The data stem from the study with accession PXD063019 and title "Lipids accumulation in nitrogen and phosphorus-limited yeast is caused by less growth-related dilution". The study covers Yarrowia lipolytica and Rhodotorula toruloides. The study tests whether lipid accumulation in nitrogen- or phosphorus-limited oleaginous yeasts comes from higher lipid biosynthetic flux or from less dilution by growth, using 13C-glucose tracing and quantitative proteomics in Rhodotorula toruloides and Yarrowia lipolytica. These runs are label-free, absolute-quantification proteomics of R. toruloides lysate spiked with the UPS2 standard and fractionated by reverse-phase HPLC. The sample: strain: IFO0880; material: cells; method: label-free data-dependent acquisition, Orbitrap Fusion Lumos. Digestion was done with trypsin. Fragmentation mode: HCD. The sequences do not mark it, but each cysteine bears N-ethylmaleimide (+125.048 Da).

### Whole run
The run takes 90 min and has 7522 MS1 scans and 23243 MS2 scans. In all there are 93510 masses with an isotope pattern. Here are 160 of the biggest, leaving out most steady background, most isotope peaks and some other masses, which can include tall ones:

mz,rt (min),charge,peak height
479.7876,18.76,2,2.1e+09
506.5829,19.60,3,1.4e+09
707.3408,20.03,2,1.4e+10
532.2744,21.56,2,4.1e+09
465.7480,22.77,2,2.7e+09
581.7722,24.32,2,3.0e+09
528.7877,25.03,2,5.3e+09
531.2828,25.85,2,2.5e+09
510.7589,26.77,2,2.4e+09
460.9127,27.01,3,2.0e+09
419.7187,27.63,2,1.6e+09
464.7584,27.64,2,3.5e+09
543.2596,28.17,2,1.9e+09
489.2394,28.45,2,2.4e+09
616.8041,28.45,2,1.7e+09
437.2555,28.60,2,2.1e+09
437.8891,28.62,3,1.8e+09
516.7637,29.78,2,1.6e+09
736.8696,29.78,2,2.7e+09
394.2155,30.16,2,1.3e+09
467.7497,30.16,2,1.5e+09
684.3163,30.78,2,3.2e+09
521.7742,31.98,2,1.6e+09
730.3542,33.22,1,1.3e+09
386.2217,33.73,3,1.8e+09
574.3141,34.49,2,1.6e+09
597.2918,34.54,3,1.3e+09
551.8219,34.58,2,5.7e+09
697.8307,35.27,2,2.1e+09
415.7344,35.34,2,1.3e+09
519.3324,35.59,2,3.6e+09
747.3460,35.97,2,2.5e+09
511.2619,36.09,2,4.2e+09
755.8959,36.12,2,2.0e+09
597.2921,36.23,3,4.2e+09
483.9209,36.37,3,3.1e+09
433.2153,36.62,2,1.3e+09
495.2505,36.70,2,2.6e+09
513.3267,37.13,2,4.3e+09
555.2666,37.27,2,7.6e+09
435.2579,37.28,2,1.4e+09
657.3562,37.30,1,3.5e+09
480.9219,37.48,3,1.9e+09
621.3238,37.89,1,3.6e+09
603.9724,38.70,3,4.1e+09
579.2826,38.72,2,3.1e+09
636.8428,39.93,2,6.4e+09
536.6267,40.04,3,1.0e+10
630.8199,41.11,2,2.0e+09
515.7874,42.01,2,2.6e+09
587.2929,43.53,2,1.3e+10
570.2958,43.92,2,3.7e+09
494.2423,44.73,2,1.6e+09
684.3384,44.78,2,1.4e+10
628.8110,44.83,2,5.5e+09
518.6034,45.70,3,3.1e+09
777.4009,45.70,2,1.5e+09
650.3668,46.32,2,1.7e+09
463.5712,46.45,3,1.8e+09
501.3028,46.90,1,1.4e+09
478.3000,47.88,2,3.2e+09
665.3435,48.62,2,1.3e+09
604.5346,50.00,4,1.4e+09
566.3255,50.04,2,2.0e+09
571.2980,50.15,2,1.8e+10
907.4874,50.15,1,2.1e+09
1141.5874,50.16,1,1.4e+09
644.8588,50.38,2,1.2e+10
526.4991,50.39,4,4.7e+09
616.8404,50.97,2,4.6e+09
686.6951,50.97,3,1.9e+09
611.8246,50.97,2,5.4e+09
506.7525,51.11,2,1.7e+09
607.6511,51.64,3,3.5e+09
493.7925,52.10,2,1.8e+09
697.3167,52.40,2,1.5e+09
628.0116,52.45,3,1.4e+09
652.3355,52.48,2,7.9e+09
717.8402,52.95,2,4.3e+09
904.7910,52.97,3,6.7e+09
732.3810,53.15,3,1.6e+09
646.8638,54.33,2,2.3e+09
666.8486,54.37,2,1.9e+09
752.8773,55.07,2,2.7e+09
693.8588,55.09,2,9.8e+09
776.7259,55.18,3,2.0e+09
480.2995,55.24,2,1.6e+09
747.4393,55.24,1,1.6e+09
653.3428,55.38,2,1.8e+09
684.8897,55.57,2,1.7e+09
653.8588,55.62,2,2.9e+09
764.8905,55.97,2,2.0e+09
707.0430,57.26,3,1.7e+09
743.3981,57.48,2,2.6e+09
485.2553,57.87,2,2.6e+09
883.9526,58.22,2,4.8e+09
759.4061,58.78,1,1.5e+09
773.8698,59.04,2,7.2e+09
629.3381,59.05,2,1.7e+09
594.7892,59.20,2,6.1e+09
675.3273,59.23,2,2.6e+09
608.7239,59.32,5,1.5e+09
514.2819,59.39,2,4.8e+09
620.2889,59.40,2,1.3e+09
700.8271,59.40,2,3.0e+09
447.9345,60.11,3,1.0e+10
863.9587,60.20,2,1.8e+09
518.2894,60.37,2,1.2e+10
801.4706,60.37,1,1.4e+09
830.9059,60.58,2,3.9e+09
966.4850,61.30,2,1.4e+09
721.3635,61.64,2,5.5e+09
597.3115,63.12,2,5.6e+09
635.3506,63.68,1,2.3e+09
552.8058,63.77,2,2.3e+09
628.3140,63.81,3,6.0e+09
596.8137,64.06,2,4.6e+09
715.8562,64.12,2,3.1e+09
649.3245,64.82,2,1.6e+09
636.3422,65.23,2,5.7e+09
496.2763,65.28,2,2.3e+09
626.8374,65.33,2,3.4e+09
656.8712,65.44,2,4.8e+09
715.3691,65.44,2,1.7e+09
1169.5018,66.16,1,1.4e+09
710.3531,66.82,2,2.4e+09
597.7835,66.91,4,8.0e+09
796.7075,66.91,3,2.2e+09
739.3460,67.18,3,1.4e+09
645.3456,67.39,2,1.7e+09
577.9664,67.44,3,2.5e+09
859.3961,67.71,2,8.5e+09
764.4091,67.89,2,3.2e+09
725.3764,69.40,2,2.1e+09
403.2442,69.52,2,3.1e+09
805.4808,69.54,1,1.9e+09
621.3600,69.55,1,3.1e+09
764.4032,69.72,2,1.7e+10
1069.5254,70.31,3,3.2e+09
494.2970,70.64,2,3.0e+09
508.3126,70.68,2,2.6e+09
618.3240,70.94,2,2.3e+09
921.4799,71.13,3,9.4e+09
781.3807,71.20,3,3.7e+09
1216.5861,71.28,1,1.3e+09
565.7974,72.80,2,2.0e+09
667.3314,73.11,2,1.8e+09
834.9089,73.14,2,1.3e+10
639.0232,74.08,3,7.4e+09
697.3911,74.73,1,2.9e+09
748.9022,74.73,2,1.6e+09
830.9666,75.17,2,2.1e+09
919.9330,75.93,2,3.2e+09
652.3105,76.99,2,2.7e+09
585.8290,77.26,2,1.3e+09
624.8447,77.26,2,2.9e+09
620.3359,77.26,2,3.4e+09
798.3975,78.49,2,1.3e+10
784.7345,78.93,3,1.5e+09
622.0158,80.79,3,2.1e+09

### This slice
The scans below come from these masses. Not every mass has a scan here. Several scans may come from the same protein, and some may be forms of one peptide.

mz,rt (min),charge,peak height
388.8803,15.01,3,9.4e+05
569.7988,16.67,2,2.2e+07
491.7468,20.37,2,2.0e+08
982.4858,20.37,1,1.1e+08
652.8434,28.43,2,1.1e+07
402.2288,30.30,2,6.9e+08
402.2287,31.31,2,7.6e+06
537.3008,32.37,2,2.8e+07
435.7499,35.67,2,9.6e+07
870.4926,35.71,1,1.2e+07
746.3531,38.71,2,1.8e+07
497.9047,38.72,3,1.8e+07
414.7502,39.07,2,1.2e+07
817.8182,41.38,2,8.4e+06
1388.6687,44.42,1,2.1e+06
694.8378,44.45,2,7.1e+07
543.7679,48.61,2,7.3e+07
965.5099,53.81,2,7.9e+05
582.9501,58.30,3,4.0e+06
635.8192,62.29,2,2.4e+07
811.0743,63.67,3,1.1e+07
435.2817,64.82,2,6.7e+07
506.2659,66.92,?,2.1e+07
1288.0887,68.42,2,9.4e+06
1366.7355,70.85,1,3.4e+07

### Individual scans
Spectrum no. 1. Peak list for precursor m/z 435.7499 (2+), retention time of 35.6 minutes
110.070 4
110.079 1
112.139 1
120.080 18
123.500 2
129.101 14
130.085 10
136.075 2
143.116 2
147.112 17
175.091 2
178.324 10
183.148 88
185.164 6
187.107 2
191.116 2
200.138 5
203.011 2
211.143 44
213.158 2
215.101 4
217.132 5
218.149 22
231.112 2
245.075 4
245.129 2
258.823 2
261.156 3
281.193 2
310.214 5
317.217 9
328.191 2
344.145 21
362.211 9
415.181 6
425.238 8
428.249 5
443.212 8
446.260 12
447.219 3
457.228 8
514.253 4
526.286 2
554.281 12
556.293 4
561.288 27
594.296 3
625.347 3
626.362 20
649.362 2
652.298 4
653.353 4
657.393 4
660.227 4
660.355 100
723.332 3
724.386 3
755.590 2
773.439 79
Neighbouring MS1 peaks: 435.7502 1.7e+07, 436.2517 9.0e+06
Labelled peaks:
ion	m/z
y_1 +K	147.112
y_2 +A	218.149
y_3 +V	317.217
y_4 +E	446.260
y_5 +D	561.288
y_6 +V	660.355
y_7 +L	773.439
b_2 +PL	211.143
b_3 +V	310.214
b_4 +D	425.238
b_5 +E	554.281
b_6 +V	653.353
b_7 +A	724.386
y_1-18	129.101
y_1-17	130.085
y_2-18	200.138
y_4-18	428.249
a_2	183.148
a_5	526.286
LV-28 internal	185.164
VD-28 internal	187.107
LV internal	213.158
VD internal	215.101
DE internal	245.075
VDE internal	344.145
DEVA internal	415.181
VDEV internal	443.212
LVDE internal	457.228
Peptide call: PLVDEVAK
P(correct): 0.99
Protein: Proteophosphoglycan ppg4 (FGENESH: predicted gene_3.478, A0A0K3CG42)

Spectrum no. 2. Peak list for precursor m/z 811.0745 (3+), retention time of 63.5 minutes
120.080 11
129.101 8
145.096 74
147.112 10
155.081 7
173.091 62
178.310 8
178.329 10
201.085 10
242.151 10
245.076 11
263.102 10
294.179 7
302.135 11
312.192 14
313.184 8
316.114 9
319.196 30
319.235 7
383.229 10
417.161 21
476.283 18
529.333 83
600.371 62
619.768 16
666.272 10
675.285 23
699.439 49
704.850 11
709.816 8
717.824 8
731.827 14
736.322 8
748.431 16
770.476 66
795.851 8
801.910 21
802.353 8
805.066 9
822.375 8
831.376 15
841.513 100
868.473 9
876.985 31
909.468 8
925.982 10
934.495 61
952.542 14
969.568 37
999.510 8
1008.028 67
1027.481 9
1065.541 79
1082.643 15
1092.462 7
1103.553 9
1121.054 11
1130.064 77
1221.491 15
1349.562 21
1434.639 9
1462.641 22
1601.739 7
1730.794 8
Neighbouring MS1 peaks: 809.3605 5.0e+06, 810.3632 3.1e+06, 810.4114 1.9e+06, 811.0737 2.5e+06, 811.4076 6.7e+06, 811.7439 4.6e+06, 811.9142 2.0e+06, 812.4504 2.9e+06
Labelled peaks:
ion	m/z
y_1 +K	147.112
y_3 +TA	319.196
y_5 +PI	529.333
y_6 +A	600.371
y_7 +V	699.439
y_8 +A	770.476
y_9 +A	841.513
y_10 +Q	969.568
y_11 +L	1082.643
y_14(2+) +REQ	748.431
y_16(2+) +EQ	876.985
y_17(2+) +D	934.495
y_18(2+) +F	1008.028
y_19(2+) +D	1065.541
y_20(2+) +E	1130.064
b_2 +TA	173.091
b_3 +E	302.135
b_4 +D	417.161
b_9	1092.462
b_10 +E	1221.491
b_11 +Q	1349.562
b_11(2+)	675.285
b_12 +L	1462.641
b_12(2+)	731.827
b_13(2+) +Q	795.851
b_14(2+) +A	831.376
y_1-18	129.101
y_10-17	952.542
y_10-18(2+)	476.283
y_16-17(2+)	868.473
y_17-17(2+)	925.982
y_18-17(2+)	999.510
y_20-18(2+)	1121.054
b_2-18	155.081
b_11-18(2+)	666.272
b_14-18(2+)	822.375
a_2	145.096
a_12	1434.639
prec-18(3+)	805.066
AE internal	201.085
QL internal	242.151
ED internal	245.076
DF internal	263.102
PIT-18 internal	294.179
PIT internal	312.192
LQA internal	313.184
AED internal	316.114
APIT internal	383.229
imm F	120.080
Peptide call: TAEDFDEQREQLQAAVAPITAK
P(correct): 0.99
Protein: non-chaperonin molecular chaperone ATPase (FGENESH: predicted gene_1.540, A0A0K3C4V2)

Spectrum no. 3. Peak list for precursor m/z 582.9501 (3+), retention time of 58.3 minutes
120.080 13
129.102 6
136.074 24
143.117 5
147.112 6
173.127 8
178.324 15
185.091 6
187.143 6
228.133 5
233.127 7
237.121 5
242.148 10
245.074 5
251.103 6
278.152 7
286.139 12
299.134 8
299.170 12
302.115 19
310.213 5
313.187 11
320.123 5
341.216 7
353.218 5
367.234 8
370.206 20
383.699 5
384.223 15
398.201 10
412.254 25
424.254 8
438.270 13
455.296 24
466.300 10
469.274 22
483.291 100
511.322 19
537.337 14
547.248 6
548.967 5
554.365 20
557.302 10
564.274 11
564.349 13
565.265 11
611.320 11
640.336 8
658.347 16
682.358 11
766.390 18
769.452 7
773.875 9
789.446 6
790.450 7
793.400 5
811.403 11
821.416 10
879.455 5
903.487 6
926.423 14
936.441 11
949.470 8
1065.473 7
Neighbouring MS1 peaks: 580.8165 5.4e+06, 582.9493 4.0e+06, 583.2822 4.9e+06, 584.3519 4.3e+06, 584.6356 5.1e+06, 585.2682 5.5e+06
Labelled peaks:
ion	m/z
y_1 +K	147.112
y_2 +M	278.152
y_5 +FSV	611.320
y_6 +A	682.358
y_7 +E	811.403
y_8 +D	926.423
b_5	557.302
b_6 +T	658.347
b_7 +Y	821.416
b_8 +D	936.441
b_9 +E	1065.473
y_1-18	129.102
y_7-18	793.400
b_6-18	640.336
imm F	120.080
imm Y	136.074
Peptide call: ARESLTYDEAFSVMK
P(correct): 0.99
Protein: L-lactate dehydrogenase (cytochrome) (Rt10032_c01g0407, A0A511K7S7)

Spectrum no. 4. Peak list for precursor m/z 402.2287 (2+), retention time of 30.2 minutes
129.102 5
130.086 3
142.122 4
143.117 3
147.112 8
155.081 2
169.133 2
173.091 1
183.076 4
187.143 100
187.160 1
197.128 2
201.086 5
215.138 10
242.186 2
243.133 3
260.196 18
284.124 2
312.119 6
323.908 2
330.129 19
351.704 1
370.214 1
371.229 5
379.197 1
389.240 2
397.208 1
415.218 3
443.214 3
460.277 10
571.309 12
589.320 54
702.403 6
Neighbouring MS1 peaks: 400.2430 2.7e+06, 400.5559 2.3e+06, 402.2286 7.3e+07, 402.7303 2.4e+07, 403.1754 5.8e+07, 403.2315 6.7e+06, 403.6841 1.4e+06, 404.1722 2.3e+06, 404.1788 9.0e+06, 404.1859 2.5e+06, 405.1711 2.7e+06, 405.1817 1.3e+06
Labelled peaks:
ion	m/z
y_1 +K	147.112
y_2 +L	260.196
y_3 +E	389.240
y_4 +A	460.277
y_5 +E	589.320
y_6 +L	702.403
y_6(2+)	351.704
b_2 +TL	215.138
b_4 +EA	415.218
y_1-18	129.102
y_1-17	130.086
y_2-18	242.186
y_3-18	371.229
y_5-18	571.309
b_2-18	197.128
b_4-18	397.208
a_2	187.143
EA-28 internal	173.091
EA-18 internal	183.076
EA internal	201.086
LE internal	243.133
EAE-18 internal	312.119
EAE internal	330.129
LEAE internal	443.214
Peptide call: TLEAELK
P(correct): 0.50
Other possibilities: TIEAEIK 0.50
Leucine and isoleucine cannot be told apart here.
Protein: non-chaperonin molecular chaperone ATPase (FGENESH: predicted gene_1.540, A0A0K3C4V2)

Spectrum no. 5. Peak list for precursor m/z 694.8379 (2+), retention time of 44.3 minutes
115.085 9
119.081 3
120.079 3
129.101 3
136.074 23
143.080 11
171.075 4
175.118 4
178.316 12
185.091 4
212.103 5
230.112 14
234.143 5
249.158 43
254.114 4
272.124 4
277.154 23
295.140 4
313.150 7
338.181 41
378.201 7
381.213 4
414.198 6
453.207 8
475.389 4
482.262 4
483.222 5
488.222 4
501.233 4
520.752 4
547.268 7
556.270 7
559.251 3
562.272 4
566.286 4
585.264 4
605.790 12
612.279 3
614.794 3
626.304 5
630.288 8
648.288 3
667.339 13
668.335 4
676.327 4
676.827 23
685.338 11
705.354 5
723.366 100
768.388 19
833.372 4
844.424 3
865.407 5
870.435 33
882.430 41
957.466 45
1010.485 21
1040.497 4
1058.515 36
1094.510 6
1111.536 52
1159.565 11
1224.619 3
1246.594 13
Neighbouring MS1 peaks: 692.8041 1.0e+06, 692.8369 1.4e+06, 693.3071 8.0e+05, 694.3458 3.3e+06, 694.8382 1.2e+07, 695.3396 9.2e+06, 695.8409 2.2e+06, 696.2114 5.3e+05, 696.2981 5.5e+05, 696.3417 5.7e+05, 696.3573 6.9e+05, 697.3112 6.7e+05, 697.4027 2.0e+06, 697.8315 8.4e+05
Labelled peaks:
ion	m/z
y_2 +SK	234.143
y_3 +F	381.213
y_4 +T	482.262
y_7 +PGS	723.366
y_8 +F	870.435
y_9 +S	957.466
y_10 +T	1058.515
y_11 +T	1159.565
y_12 +S	1246.594
b_2 +AA	143.080
b_3 +S	230.112
y_1-18	129.101
y_7-18	705.354
y_10-18	1040.497
y_10-18(2+)	520.752
y_12-18(2+)	614.794
b_3-18	212.103
b_4-18	313.150
b_5-18	414.198
b_6-18	501.233
a_2	115.085
imm F	120.079
Peptide call: AASTTSFPGSTFSK
P(correct): 0.99
Protein: Phosphatidylethanolamine N-methyltransferase (FGENESH: predicted gene_13.185, A0A0K3CLF7)

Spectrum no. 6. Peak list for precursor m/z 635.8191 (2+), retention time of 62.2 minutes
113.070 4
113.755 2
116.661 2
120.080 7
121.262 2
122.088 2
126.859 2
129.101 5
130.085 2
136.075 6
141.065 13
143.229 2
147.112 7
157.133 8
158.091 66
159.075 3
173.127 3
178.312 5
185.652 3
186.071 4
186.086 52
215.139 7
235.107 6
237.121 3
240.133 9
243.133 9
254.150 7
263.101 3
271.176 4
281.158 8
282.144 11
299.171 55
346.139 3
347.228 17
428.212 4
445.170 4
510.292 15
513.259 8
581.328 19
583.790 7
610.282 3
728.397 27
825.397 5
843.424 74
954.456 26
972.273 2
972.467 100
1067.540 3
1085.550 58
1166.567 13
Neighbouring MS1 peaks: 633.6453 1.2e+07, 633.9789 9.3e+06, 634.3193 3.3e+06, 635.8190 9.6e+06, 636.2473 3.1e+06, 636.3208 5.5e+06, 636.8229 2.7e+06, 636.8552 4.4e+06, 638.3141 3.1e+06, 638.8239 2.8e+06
Labelled peaks:
ion	m/z
y_1 +K	147.112
y_3 +SL	347.228
y_4 +Y	510.292
y_5 +A	581.328
y_6 +F	728.397
y_7 +N[+0.9840]	843.424
y_8 +E	972.467
y_9 +L	1085.550
b_2 +NA	186.086
b_3 +L	299.171
b_4 +E	428.212
y_1-18	129.101
y_1-17	130.085
y_8-18	954.456
y_9-18	1067.540
b_3-18	281.158
b_3-17	282.144
a_2	158.091
a_3	271.176
LE-28 internal	215.139
AY internal	235.107
LE internal	243.133
N[+0.9840]F internal	263.101
imm F	120.080
imm Y	136.075
Peptide call: NALEN[+0.9840]FAYSLK
P(correct): 0.99
Protein: non-chaperonin molecular chaperone ATPase (FGENESH: predicted gene_1.540, A0A0K3C4V2)

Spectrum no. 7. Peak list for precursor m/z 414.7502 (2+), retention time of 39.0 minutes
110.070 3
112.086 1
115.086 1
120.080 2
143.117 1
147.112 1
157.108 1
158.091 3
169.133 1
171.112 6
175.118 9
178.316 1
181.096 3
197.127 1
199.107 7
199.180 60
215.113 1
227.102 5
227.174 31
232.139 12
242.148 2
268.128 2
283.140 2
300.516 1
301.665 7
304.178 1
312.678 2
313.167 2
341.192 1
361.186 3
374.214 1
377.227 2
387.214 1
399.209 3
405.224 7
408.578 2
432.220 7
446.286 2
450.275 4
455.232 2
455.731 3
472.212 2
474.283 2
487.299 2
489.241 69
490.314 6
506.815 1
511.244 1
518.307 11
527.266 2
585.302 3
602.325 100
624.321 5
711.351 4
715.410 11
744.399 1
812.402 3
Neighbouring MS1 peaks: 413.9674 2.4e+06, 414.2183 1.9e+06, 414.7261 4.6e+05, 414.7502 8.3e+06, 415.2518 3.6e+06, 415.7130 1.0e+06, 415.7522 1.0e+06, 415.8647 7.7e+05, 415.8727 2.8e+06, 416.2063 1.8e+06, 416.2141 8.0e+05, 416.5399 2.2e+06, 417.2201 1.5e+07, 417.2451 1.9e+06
Labelled peaks:
ion	m/z
y_1 +R	175.118
y_2 +G	232.139
y_3 +E	361.186
y_4 +A	432.220
y_5 +G	489.241
y_6 +I	602.325
y_6(2+)	301.665
y_7 +L	715.410
b_2 +LL	227.174
y_1-18	157.108
y_1-17	158.091
y_2-17	215.113
y_5-17	472.212
y_6-17	585.302
a_2	199.180
IG-28 internal	143.117
IG internal	171.112
IGA internal	242.148
imm R-17	112.086
Peptide call: LLIGAEGR
P(correct): 0.99
Protein: Short-chain dehydrogenase/reductase SDR family protein (Rt10032_c09g3858, A0A511KHI5)

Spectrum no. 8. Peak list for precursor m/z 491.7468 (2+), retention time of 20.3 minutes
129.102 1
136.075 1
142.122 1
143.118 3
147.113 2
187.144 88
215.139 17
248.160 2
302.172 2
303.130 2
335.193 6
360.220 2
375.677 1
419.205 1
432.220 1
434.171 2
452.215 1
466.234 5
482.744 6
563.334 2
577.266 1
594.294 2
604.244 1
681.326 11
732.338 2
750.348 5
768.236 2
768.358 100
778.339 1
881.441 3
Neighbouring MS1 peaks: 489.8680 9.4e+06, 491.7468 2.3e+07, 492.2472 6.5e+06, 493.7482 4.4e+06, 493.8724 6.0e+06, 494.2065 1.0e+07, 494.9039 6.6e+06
Labelled peaks:
ion	m/z
y_1 +K	147.113
y_2 +T	248.160
y_3 +S	335.193
y_4 +M	466.234
y_5 +Q	594.294
y_6 +S	681.326
y_7 +S	768.358
y_8 +L	881.441
b_2 +TL	215.139
b_3 +S	302.172
y_1-18	129.102
y_5-17	577.266
y_7-18	750.348
y_7-18(2+)	375.677
y_8-18(2+)	432.220
a_2	187.144
prec-18(2+)	482.744
SSQ internal	303.130
SSQM internal	434.171
Peptide call: TLSSQMSTK
P(correct): 0.99
Protein: non-chaperonin molecular chaperone ATPase (FGENESH: predicted gene_1.540, A0A0K3C4V2)

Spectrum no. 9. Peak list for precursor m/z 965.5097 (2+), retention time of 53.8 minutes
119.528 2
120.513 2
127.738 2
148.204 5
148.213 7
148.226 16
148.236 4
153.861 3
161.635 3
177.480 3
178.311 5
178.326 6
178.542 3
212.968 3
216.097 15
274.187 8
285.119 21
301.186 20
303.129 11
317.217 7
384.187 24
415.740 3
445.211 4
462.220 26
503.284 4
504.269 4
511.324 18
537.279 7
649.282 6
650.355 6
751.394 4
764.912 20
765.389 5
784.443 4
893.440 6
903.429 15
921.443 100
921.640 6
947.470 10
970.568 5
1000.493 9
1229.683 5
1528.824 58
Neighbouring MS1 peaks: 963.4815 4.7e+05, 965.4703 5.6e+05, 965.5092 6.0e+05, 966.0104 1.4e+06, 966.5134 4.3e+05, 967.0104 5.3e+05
Labelled peaks:
ion	m/z
y_3 +PGK	301.186
y_5 +PL	511.324
y_8 +SSV	784.443
y_10 +SV	970.568
y_13 +SAT	1229.683
y_16 +PTT	1528.824
y_16(2+)	764.912
b_2 +SQ	216.097
b_3 +S	303.129
b_3-18	285.119
b_4-18	384.187
Peptide call: SQSVPTTSATSVSSVPLPGK
P(correct): 0.90
Protein: a variant or close relative of L-lactate dehydrogenase (cytochrome) (Rt10032_c01g0407, A0A511K7S7)

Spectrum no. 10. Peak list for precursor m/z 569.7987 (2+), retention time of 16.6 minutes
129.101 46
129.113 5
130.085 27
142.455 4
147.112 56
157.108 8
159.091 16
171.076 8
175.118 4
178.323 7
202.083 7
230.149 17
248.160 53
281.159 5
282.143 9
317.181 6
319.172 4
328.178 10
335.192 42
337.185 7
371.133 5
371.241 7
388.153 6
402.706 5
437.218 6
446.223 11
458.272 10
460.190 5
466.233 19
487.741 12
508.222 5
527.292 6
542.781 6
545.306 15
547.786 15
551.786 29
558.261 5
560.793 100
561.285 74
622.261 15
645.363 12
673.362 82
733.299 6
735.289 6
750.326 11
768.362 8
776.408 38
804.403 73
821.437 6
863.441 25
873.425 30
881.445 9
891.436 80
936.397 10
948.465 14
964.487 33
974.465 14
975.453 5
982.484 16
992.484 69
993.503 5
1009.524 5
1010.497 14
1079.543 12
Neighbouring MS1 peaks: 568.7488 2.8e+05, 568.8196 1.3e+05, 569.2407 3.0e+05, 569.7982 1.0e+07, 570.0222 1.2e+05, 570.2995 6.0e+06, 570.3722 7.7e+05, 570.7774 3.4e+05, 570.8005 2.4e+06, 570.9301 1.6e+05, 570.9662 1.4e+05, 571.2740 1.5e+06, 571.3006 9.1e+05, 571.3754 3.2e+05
Relative to scan 8, the neutral mass is about 156.10 Da heavier. Shared peaks include scan 8's y_1, y_2, y_3, y_4, y_7 and y_8. Moved by the same mass: scan 8's b_2 to 371.241 (b_3 here), b_3 to 458.272 (b_4 here).
Labelled peaks:
ion	m/z
y_1 +K	147.112
y_2 +T	248.160
y_3 +S	335.192
y_4 +M	466.233
y_7 +SSQ	768.362
y_8 +L	881.445
y_9 +T	982.484
b_3 +RTL	371.241
b_4 +S	458.272
b_5 +S	545.306
b_6 +Q	673.362
b_6(2+)	337.185
b_7 +M	804.403
b_7(2+)	402.706
b_8 +S	891.436
b_8(2+)	446.223
b_9 +T	992.484
y_1-18	129.101
y_1-17	130.085
y_2-18	230.149
y_3-18	317.181
y_9-18	964.487
b_5-18	527.292
b_6-18(2+)	328.178
b_8-18	873.425
b_8-18(2+)	437.218
b_9-18	974.465
b_9-17	975.453
b_9-18(2+)	487.741
a_1	129.113
a_7	776.408
a_8	863.441
prec-18(2+)	560.793
prec-17(2+)	561.285
Peptide call: RTLSSQMSTK
P(correct): 0.99
Protein: non-chaperonin molecular chaperone ATPase (FGENESH: predicted gene_1.540, A0A0K3C4V2)

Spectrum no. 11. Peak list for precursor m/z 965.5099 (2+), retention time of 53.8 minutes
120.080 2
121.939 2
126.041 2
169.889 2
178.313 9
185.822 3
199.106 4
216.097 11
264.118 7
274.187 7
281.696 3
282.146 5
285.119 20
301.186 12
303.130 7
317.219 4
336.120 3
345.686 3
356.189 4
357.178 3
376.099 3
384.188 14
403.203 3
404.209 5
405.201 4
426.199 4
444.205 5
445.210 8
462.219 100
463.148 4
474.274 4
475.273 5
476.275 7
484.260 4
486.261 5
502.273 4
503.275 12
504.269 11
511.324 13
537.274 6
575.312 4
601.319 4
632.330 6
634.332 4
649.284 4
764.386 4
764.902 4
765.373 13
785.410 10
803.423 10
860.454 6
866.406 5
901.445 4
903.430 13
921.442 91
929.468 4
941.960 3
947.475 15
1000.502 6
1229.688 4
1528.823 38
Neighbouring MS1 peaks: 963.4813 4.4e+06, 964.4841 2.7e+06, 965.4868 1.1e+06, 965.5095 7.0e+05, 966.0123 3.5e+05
The same precursor as scan 9 and at about the same time. Recurring here: scan 9's b_2, b_3, y_3, y_5, y_13, y_16 and y_16(2+).
Labelled peaks:
ion	m/z
y_3 +PGK	301.186
y_5 +PL	511.324
y_13	1229.688
y_16 +PTT	1528.823
y_16(2+)	764.902
b_2 +SQ	216.097
b_3 +S	303.130
b_3-18	285.119
b_4-18	384.188
Peptide call: SQSVPTTSATSVSSVPLPGK
P(correct): 0.90
Protein: a variant or close relative of L-lactate dehydrogenase (cytochrome) (Rt10032_c01g0407, A0A511K7S7)

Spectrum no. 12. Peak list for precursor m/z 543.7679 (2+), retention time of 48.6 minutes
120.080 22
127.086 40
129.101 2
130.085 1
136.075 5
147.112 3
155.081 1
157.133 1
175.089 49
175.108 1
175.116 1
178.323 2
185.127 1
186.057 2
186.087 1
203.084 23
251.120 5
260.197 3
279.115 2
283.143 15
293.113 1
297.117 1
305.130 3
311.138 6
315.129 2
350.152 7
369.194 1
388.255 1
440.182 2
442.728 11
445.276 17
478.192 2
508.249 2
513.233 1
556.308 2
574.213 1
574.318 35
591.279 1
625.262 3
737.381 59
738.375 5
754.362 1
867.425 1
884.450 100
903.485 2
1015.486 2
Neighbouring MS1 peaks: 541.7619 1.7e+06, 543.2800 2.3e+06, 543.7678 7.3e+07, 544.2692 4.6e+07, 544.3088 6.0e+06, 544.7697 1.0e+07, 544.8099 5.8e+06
Labelled peaks:
ion	m/z
y_1 +K	147.112
y_2 +L	260.197
y_3 +Q	388.255
y_4 +G	445.276
y_5 +E	574.318
y_6 +Y	737.381
y_6(2+)	369.194
y_7 +F	884.450
y_7(2+)	442.728
y_8 +M	1015.486
y_8(2+)	508.249
b_2 +AM	203.084
b_3 +F	350.152
y_1-18	129.101
y_1-17	130.085
y_5-18	556.308
y_7-17	867.425
a_2	175.089
GQ internal	186.087
MF-28 internal	251.120
MF internal	279.115
FY-28 internal	283.143
YE internal	293.113
EGQ-18 internal	297.117
FY internal	311.138
EGQ internal	315.129
FYE internal	440.182
YEGQ internal	478.192
imm F	120.080
imm Y	136.075
Peptide call: AMFYEGQLK
P(correct): 0.50
Other possibilities: AMFYEGQIK 0.50
Leucine and isoleucine cannot be told apart here.
Protein: Proteophosphoglycan ppg4 (FGENESH: predicted gene_3.478, A0A0K3CG42)

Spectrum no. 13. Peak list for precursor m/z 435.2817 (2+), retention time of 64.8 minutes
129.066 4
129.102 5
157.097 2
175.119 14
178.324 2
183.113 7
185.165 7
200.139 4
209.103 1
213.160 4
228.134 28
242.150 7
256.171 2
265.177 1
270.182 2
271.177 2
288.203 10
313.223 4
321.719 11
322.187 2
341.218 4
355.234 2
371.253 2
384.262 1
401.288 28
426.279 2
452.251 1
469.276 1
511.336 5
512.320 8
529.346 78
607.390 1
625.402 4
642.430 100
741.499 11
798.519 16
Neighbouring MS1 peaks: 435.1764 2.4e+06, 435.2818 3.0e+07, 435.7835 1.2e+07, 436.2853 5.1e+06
Labelled peaks:
ion	m/z
y_1 +R	175.119
y_2 +L	288.203
y_3 +L	401.288
y_4 +Q	529.346
y_4(2+)	265.177
y_5 +L	642.430
y_5(2+)	321.719
y_6 +V	741.499
y_6(2+)	371.253
y_7 +G	798.519
b_2 +AG	129.066
b_3 +V	228.134
b_4 +L	341.218
b_5 +Q	469.276
y_2-17	271.177
y_3-17	384.262
y_4-18	511.336
y_4-17	512.320
y_5-17	625.402
b_5-17	452.251
a_3	200.139
a_4	313.223
prec-18(2+)	426.279
GV-28 internal	129.102
GV internal	157.097
VL-28 internal	185.165
VL internal	213.160
LQ internal	242.150
GVL internal	270.182
LQL internal	355.234
Peptide call: AGVLQLLR
P(correct): 0.99
Protein: FGENESH: predicted gene_7.313 protein (FGENESH: predicted gene_7.313, A0A0K3CHG7)

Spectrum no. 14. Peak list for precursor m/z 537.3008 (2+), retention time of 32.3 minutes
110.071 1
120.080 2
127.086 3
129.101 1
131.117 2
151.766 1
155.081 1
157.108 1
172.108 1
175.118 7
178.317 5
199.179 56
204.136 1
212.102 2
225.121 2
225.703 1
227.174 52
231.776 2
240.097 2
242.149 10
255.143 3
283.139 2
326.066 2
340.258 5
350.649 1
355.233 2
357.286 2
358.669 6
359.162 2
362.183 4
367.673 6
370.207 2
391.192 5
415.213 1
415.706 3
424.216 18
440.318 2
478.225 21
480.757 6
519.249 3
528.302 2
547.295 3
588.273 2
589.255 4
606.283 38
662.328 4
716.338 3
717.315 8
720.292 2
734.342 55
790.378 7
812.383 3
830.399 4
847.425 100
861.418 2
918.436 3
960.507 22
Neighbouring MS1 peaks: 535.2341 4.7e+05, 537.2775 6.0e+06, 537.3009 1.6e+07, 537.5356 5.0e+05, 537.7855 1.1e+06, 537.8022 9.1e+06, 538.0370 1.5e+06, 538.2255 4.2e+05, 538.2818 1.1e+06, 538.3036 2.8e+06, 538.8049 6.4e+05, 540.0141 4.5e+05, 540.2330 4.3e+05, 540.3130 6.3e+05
Labelled peaks:
ion	m/z
y_1 +R	175.118
y_3 +SE	391.192
y_4 +S	478.225
y_5 +Q	606.283
y_6 +Q	734.342
y_6(2+)	367.673
y_7 +L	847.425
y_7(2+)	424.216
y_8 +L	960.507
y_8(2+)	480.757
b_2 +IL	227.174
b_3 +L	340.258
y_1-18	157.108
y_5-18	588.273
y_5-17	589.255
y_6-17	717.315
y_6-18(2+)	358.669
y_6-17(2+)	359.162
y_7-17	830.399
y_7-18(2+)	415.213
y_7-17(2+)	415.706
a_2	199.179
LQ internal	242.149
LLQ internal	355.233
LQQ internal	370.207
Peptide call: ILLQQSSER
P(correct): 0.99
Protein: Phosphatidylethanolamine N-methyltransferase (FGENESH: predicted gene_13.185, A0A0K3CLF7)

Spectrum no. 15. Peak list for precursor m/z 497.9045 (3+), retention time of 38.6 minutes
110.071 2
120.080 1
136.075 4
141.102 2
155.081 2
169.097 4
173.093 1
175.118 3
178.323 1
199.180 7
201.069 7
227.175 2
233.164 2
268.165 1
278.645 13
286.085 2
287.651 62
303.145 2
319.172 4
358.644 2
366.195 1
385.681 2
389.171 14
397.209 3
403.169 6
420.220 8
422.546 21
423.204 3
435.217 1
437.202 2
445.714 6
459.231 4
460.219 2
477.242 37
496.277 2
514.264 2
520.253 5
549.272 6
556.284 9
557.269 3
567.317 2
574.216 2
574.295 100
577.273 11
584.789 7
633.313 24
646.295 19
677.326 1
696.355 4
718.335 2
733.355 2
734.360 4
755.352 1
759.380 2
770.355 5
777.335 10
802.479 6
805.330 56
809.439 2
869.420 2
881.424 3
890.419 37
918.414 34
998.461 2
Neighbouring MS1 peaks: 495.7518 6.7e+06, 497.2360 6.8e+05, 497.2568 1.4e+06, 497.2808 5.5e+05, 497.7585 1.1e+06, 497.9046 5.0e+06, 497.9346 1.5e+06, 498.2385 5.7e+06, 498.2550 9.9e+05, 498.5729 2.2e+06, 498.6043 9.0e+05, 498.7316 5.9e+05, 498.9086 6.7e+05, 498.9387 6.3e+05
Labelled peaks:
ion	m/z
y_1 +R	175.118
y_3 +SG	319.172
y_4 +T	420.220
y_5 +G	477.242
y_6 +P	574.295
y_6(2+)	287.651
b_4	520.253
b_5 +G	577.273
b_6 +C	805.330
b_6(2+)	403.169
b_7 +L	918.414
y_5-18	459.231
y_5-17	460.219
y_6-18	556.284
y_6-17	557.269
y_6-18(2+)	278.645
b_2-17	303.145
a_6	777.335
a_7	890.419
PG internal	155.081
LPG internal	268.165
GC internal	286.085
imm Y	136.075
Peptide call: YRAEGCLPGTSGR
P(correct): 0.99
Protein: BY PROTMAP: gi|342320440|gb|EGU12380.1| Proteophosphoglycan ppg4 [Rhodotorula glutinis ATCC 204091] (FGENESH: predicted gene_7.350, A0A0K3CEF7)

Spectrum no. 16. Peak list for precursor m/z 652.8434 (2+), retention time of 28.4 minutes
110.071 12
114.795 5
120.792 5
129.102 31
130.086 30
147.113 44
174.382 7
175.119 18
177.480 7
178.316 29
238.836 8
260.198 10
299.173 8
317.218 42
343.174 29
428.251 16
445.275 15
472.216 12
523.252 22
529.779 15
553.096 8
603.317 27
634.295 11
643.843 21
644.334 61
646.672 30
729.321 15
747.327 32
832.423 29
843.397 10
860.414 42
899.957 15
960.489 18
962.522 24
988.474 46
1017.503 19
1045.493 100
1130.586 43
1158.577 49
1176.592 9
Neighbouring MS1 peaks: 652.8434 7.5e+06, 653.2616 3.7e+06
Labelled peaks:
ion	m/z
y_1 +K	147.113
y_2 +L	260.198
y_3 +G	317.218
y_4 +Q	445.275
y_9	962.522
b_3 +RAD	343.174
b_4 +E	472.216
b_7 +STS	747.327
b_8 +L	860.414
b_9 +Q	988.474
b_10 +G	1045.493
b_10(2+)	523.252
b_11 +L	1158.577
y_1-18	129.102
y_1-17	130.086
y_4-17	428.251
y_11-18	1130.586
b_7-18	729.321
b_8-17	843.397
a_8	832.423
a_10	1017.503
prec-18(2+)	643.843
prec-17(2+)	644.334
LQG internal	299.173
Peptide call: RADESTSLQGLK
P(correct): 0.99
Protein: L-lactate dehydrogenase (cytochrome) (Rt10032_c01g0407, A0A511K7S7)

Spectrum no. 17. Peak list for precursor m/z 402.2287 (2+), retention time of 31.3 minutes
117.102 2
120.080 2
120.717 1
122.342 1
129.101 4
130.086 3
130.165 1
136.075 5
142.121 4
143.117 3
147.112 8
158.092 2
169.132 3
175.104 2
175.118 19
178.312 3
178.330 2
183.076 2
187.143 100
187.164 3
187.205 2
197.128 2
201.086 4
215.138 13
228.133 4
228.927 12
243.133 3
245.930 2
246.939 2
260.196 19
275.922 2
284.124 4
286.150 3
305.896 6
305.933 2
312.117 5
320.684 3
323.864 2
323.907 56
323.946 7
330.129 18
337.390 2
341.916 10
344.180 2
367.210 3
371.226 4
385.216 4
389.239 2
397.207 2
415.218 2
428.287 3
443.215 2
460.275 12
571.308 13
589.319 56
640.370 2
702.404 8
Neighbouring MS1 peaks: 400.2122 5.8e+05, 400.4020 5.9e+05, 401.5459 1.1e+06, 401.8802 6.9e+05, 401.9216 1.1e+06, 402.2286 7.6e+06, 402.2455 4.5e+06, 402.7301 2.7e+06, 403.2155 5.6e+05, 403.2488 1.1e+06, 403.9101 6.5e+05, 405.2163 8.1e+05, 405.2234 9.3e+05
Labelled peaks:
ion	m/z
y_1 +K	147.112
y_2 +L	260.196
y_3 +E	389.239
y_4 +A	460.275
y_5 +E	589.319
y_6 +L	702.404
b_2 +TL	215.138
b_3 +E	344.180
b_4 +A	415.218
y_1-18	129.101
y_1-17	130.086
y_3-18	371.226
y_5-18	571.308
b_2-18	197.128
b_4-18	397.207
a_2	187.143
EA-18 internal	183.076
EA internal	201.086
LE internal	243.133
EAE-18 internal	312.117
EAE internal	330.129
LEAE internal	443.215
Peptide call: TLEAELK
P(correct): 0.50
Other possibilities: TIEAEIK 0.50
Leucine and isoleucine cannot be told apart here.
Protein: non-chaperonin molecular chaperone ATPase (FGENESH: predicted gene_1.540, A0A0K3C4V2)

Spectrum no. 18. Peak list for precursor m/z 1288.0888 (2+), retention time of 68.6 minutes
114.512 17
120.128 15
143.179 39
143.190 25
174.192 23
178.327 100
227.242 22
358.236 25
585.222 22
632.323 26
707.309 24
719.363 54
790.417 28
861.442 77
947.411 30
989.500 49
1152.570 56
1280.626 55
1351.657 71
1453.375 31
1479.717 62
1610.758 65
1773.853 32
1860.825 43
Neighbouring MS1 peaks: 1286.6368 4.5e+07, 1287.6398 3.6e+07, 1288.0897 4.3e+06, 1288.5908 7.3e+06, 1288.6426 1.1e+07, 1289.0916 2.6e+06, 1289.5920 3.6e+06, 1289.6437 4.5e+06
Labelled peaks:
ion	m/z
y_7	719.363
y_8 +A	790.417
y_9 +A	861.442
y_10 +Q	989.500
y_11 +Y	1152.570
y_12 +Q	1280.626
y_13 +A	1351.657
y_14 +Q	1479.717
y_15 +M	1610.758
y_16 +Y	1773.853
y_17 +S	1860.825
b_6-17	585.222
b_9-18	947.411
Peptide call: ESAQADLSYMQAQYQAASSAAVER
P(correct): 0.90
Protein: Proteophosphoglycan ppg4 (FGENESH: predicted gene_3.478, A0A0K3CG42)

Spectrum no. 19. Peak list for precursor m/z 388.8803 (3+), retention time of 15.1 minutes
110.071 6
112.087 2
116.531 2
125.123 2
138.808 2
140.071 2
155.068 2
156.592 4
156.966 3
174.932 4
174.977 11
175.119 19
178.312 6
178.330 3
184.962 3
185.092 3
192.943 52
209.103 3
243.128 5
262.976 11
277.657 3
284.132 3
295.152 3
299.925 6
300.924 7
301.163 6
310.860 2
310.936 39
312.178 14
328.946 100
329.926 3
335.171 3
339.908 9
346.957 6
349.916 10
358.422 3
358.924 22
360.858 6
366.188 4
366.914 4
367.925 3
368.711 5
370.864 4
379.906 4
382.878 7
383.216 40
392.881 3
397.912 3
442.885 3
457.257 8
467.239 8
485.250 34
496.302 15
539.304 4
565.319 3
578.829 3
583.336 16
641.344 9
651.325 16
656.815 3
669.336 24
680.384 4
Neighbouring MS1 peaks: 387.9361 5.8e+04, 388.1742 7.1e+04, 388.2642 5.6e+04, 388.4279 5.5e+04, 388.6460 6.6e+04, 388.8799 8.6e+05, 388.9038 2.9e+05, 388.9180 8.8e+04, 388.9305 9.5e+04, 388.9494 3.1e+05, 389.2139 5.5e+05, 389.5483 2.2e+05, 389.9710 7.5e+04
Labelled peaks:
ion	m/z
y_1 +R	175.119
y_2 +H	312.178
y_2(2+)	156.592
y_3 +A	383.216
y_4 +L	496.302
y_5 +S	583.336
y_6 +P	680.384
y_10(2+)	539.304
b_3 +SGR	301.163
b_5 +PS	485.250
b_5(2+)	243.128
b_7 +PS	669.336
b_7(2+)	335.171
y_2-17	295.152
y_3-17	366.188
y_5-18	565.319
b_3-17	284.132
b_5-18	467.239
b_7-18	651.325
a_5	457.257
prec-18(3+)	382.878
imm H	110.071
imm R-17	112.087
Peptide call: SGRPSPSLAHR
P(correct): 0.95
Protein: BY PROTMAP: gi|472586593|gb|EMS24112.1| RecQ family helicase MusN [Rhodosporidium toruloides NP11] gi|647397998|emb|CDR41526.1| RHTO0S06e02674g1_1 [Rhodosporidium toruloides] (FGENESH: predicted gene_2.114, A0A0K3C5W2)

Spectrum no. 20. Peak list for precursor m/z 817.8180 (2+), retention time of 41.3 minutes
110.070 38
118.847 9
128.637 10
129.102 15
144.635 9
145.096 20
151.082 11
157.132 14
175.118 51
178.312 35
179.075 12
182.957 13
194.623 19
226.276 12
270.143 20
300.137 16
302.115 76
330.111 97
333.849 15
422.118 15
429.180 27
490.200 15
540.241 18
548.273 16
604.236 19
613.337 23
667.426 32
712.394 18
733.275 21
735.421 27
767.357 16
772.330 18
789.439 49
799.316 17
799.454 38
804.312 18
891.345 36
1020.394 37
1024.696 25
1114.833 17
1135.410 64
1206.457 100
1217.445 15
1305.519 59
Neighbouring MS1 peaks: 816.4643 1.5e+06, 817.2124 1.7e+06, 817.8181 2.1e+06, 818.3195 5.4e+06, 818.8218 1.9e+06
Labelled peaks:
ion	m/z
y_3 +CDK	490.200
y_4 +N	604.236
y_5 +E	733.275
y_6 +A	804.312
y_7 +S	891.345
y_8 +E	1020.394
y_9 +D	1135.410
y_10 +A	1206.457
y_11 +V	1305.519
b_2 +TC	330.111
b_3 +V	429.180
y_1-18	129.102
a_2	302.115
Peptide call: TCVADESAENCDK
P(correct): 0.99
Protein: Albumin (ALB, P02768, Homo sapiens), a common contaminant

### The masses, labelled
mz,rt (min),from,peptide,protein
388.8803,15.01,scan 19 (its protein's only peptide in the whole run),SGRPSPSLAHR,BY PROTMAP: gi|472586593|gb|EMS24112.1| RecQ family helicase MusN [Rhodosporidium toruloides NP11] gi|647397998|emb|CDR41526.1| RHTO0S06e02674g1_1 [Rhodosporidium toruloides] (A0A0K3C5W2) (rests on one peptide)
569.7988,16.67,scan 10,RTLSSQMSTK,non-chaperonin molecular chaperone ATPase (A0A0K3C4V2)
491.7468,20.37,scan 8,TLSSQMSTK,non-chaperonin molecular chaperone ATPase (A0A0K3C4V2)
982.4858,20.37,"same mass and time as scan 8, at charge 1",TLSSQMSTK,non-chaperonin molecular chaperone ATPase (A0A0K3C4V2)
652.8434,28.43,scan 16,RADESTSLQGLK,L-lactate dehydrogenase (cytochrome) (A0A511K7S7)
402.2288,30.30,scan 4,TLEAELK (I or L uncertain),non-chaperonin molecular chaperone ATPase (A0A0K3C4V2)
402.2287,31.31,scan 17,TLEAELK (I or L uncertain),non-chaperonin molecular chaperone ATPase (A0A0K3C4V2)
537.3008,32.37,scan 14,ILLQQSSER,Phosphatidylethanolamine N-methyltransferase (A0A0K3CLF7)
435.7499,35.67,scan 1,PLVDEVAK,Proteophosphoglycan ppg4 (A0A0K3CG42)
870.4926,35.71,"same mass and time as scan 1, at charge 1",PLVDEVAK,Proteophosphoglycan ppg4 (A0A0K3CG42)
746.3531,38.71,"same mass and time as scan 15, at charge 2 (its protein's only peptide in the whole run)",YRAEGCLPGTSGR,BY PROTMAP: gi|342320440|gb|EGU12380.1| Proteophosphoglycan ppg4 [Rhodotorula glutinis ATCC 204091] (A0A0K3CEF7) (rests on one peptide)
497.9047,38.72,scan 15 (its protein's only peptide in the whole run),YRAEGCLPGTSGR,BY PROTMAP: gi|342320440|gb|EGU12380.1| Proteophosphoglycan ppg4 [Rhodotorula glutinis ATCC 204091] (A0A0K3CEF7) (rests on one peptide)
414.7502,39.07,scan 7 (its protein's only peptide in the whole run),LLIGAEGR,Short-chain dehydrogenase/reductase SDR family protein (A0A511KHI5) (rests on one peptide)
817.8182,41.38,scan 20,TCVADESAENCDK,"ALB of Homo sapiens, a contaminant"
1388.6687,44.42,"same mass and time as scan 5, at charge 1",AASTTSFPGSTFSK,Phosphatidylethanolamine N-methyltransferase (A0A0K3CLF7)
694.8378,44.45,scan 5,AASTTSFPGSTFSK,Phosphatidylethanolamine N-methyltransferase (A0A0K3CLF7)
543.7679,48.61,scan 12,AMFYEGQLK (I or L uncertain),Proteophosphoglycan ppg4 (A0A0K3CG42)
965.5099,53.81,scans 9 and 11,SQSVPTTSATSVSSVPLPGK,a variant or close relative of L-lactate dehydrogenase (cytochrome) (A0A511K7S7)
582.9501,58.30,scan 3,ARESLTYDEAFSVMK,L-lactate dehydrogenase (cytochrome) (A0A511K7S7)
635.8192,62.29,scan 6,NALEN[+0.9840]FAYSLK,non-chaperonin molecular chaperone ATPase (A0A0K3C4V2)
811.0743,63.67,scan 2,TAEDFDEQREQLQAAVAPITAK,non-chaperonin molecular chaperone ATPase (A0A0K3C4V2)
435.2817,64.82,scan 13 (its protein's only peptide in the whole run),AGVLQLLR,FGENESH: predicted gene_7.313 protein (A0A0K3CHG7) (rests on one peptide)
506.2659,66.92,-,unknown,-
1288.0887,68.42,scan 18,ESAQADLSYMQAQYQAASSAAVER,Proteophosphoglycan ppg4 (A0A0K3CG42)
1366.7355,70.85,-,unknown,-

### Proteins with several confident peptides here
- Scans 1, 12 and 18: 3 peptides of Proteophosphoglycan ppg4 (FGENESH: predicted gene_3.478, A0A0K3CG42). These scans cover residues 1078-1085, 1105-1128 and 1154-1162 of its 1806 residues.
- Scans 2, 4, 6, 8, 10 and 17: 5 peptides of non-chaperonin molecular chaperone ATPase (FGENESH: predicted gene_1.540, A0A0K3C4V2). These scans cover residues 300-309, 566-576, 596-602 and 616-637 of its 658 residues.
- Scans 3, 9, 11 and 16: 3 peptides of L-lactate dehydrogenase (cytochrome) (Rt10032_c01g0407, A0A511K7S7) or of its close relatives.
- Scans 5 and 14: 2 peptides of Phosphatidylethanolamine N-methyltransferase (FGENESH: predicted gene_13.185, A0A0K3CLF7). These scans cover residues 382-395 and 726-734 of its 1055 residues.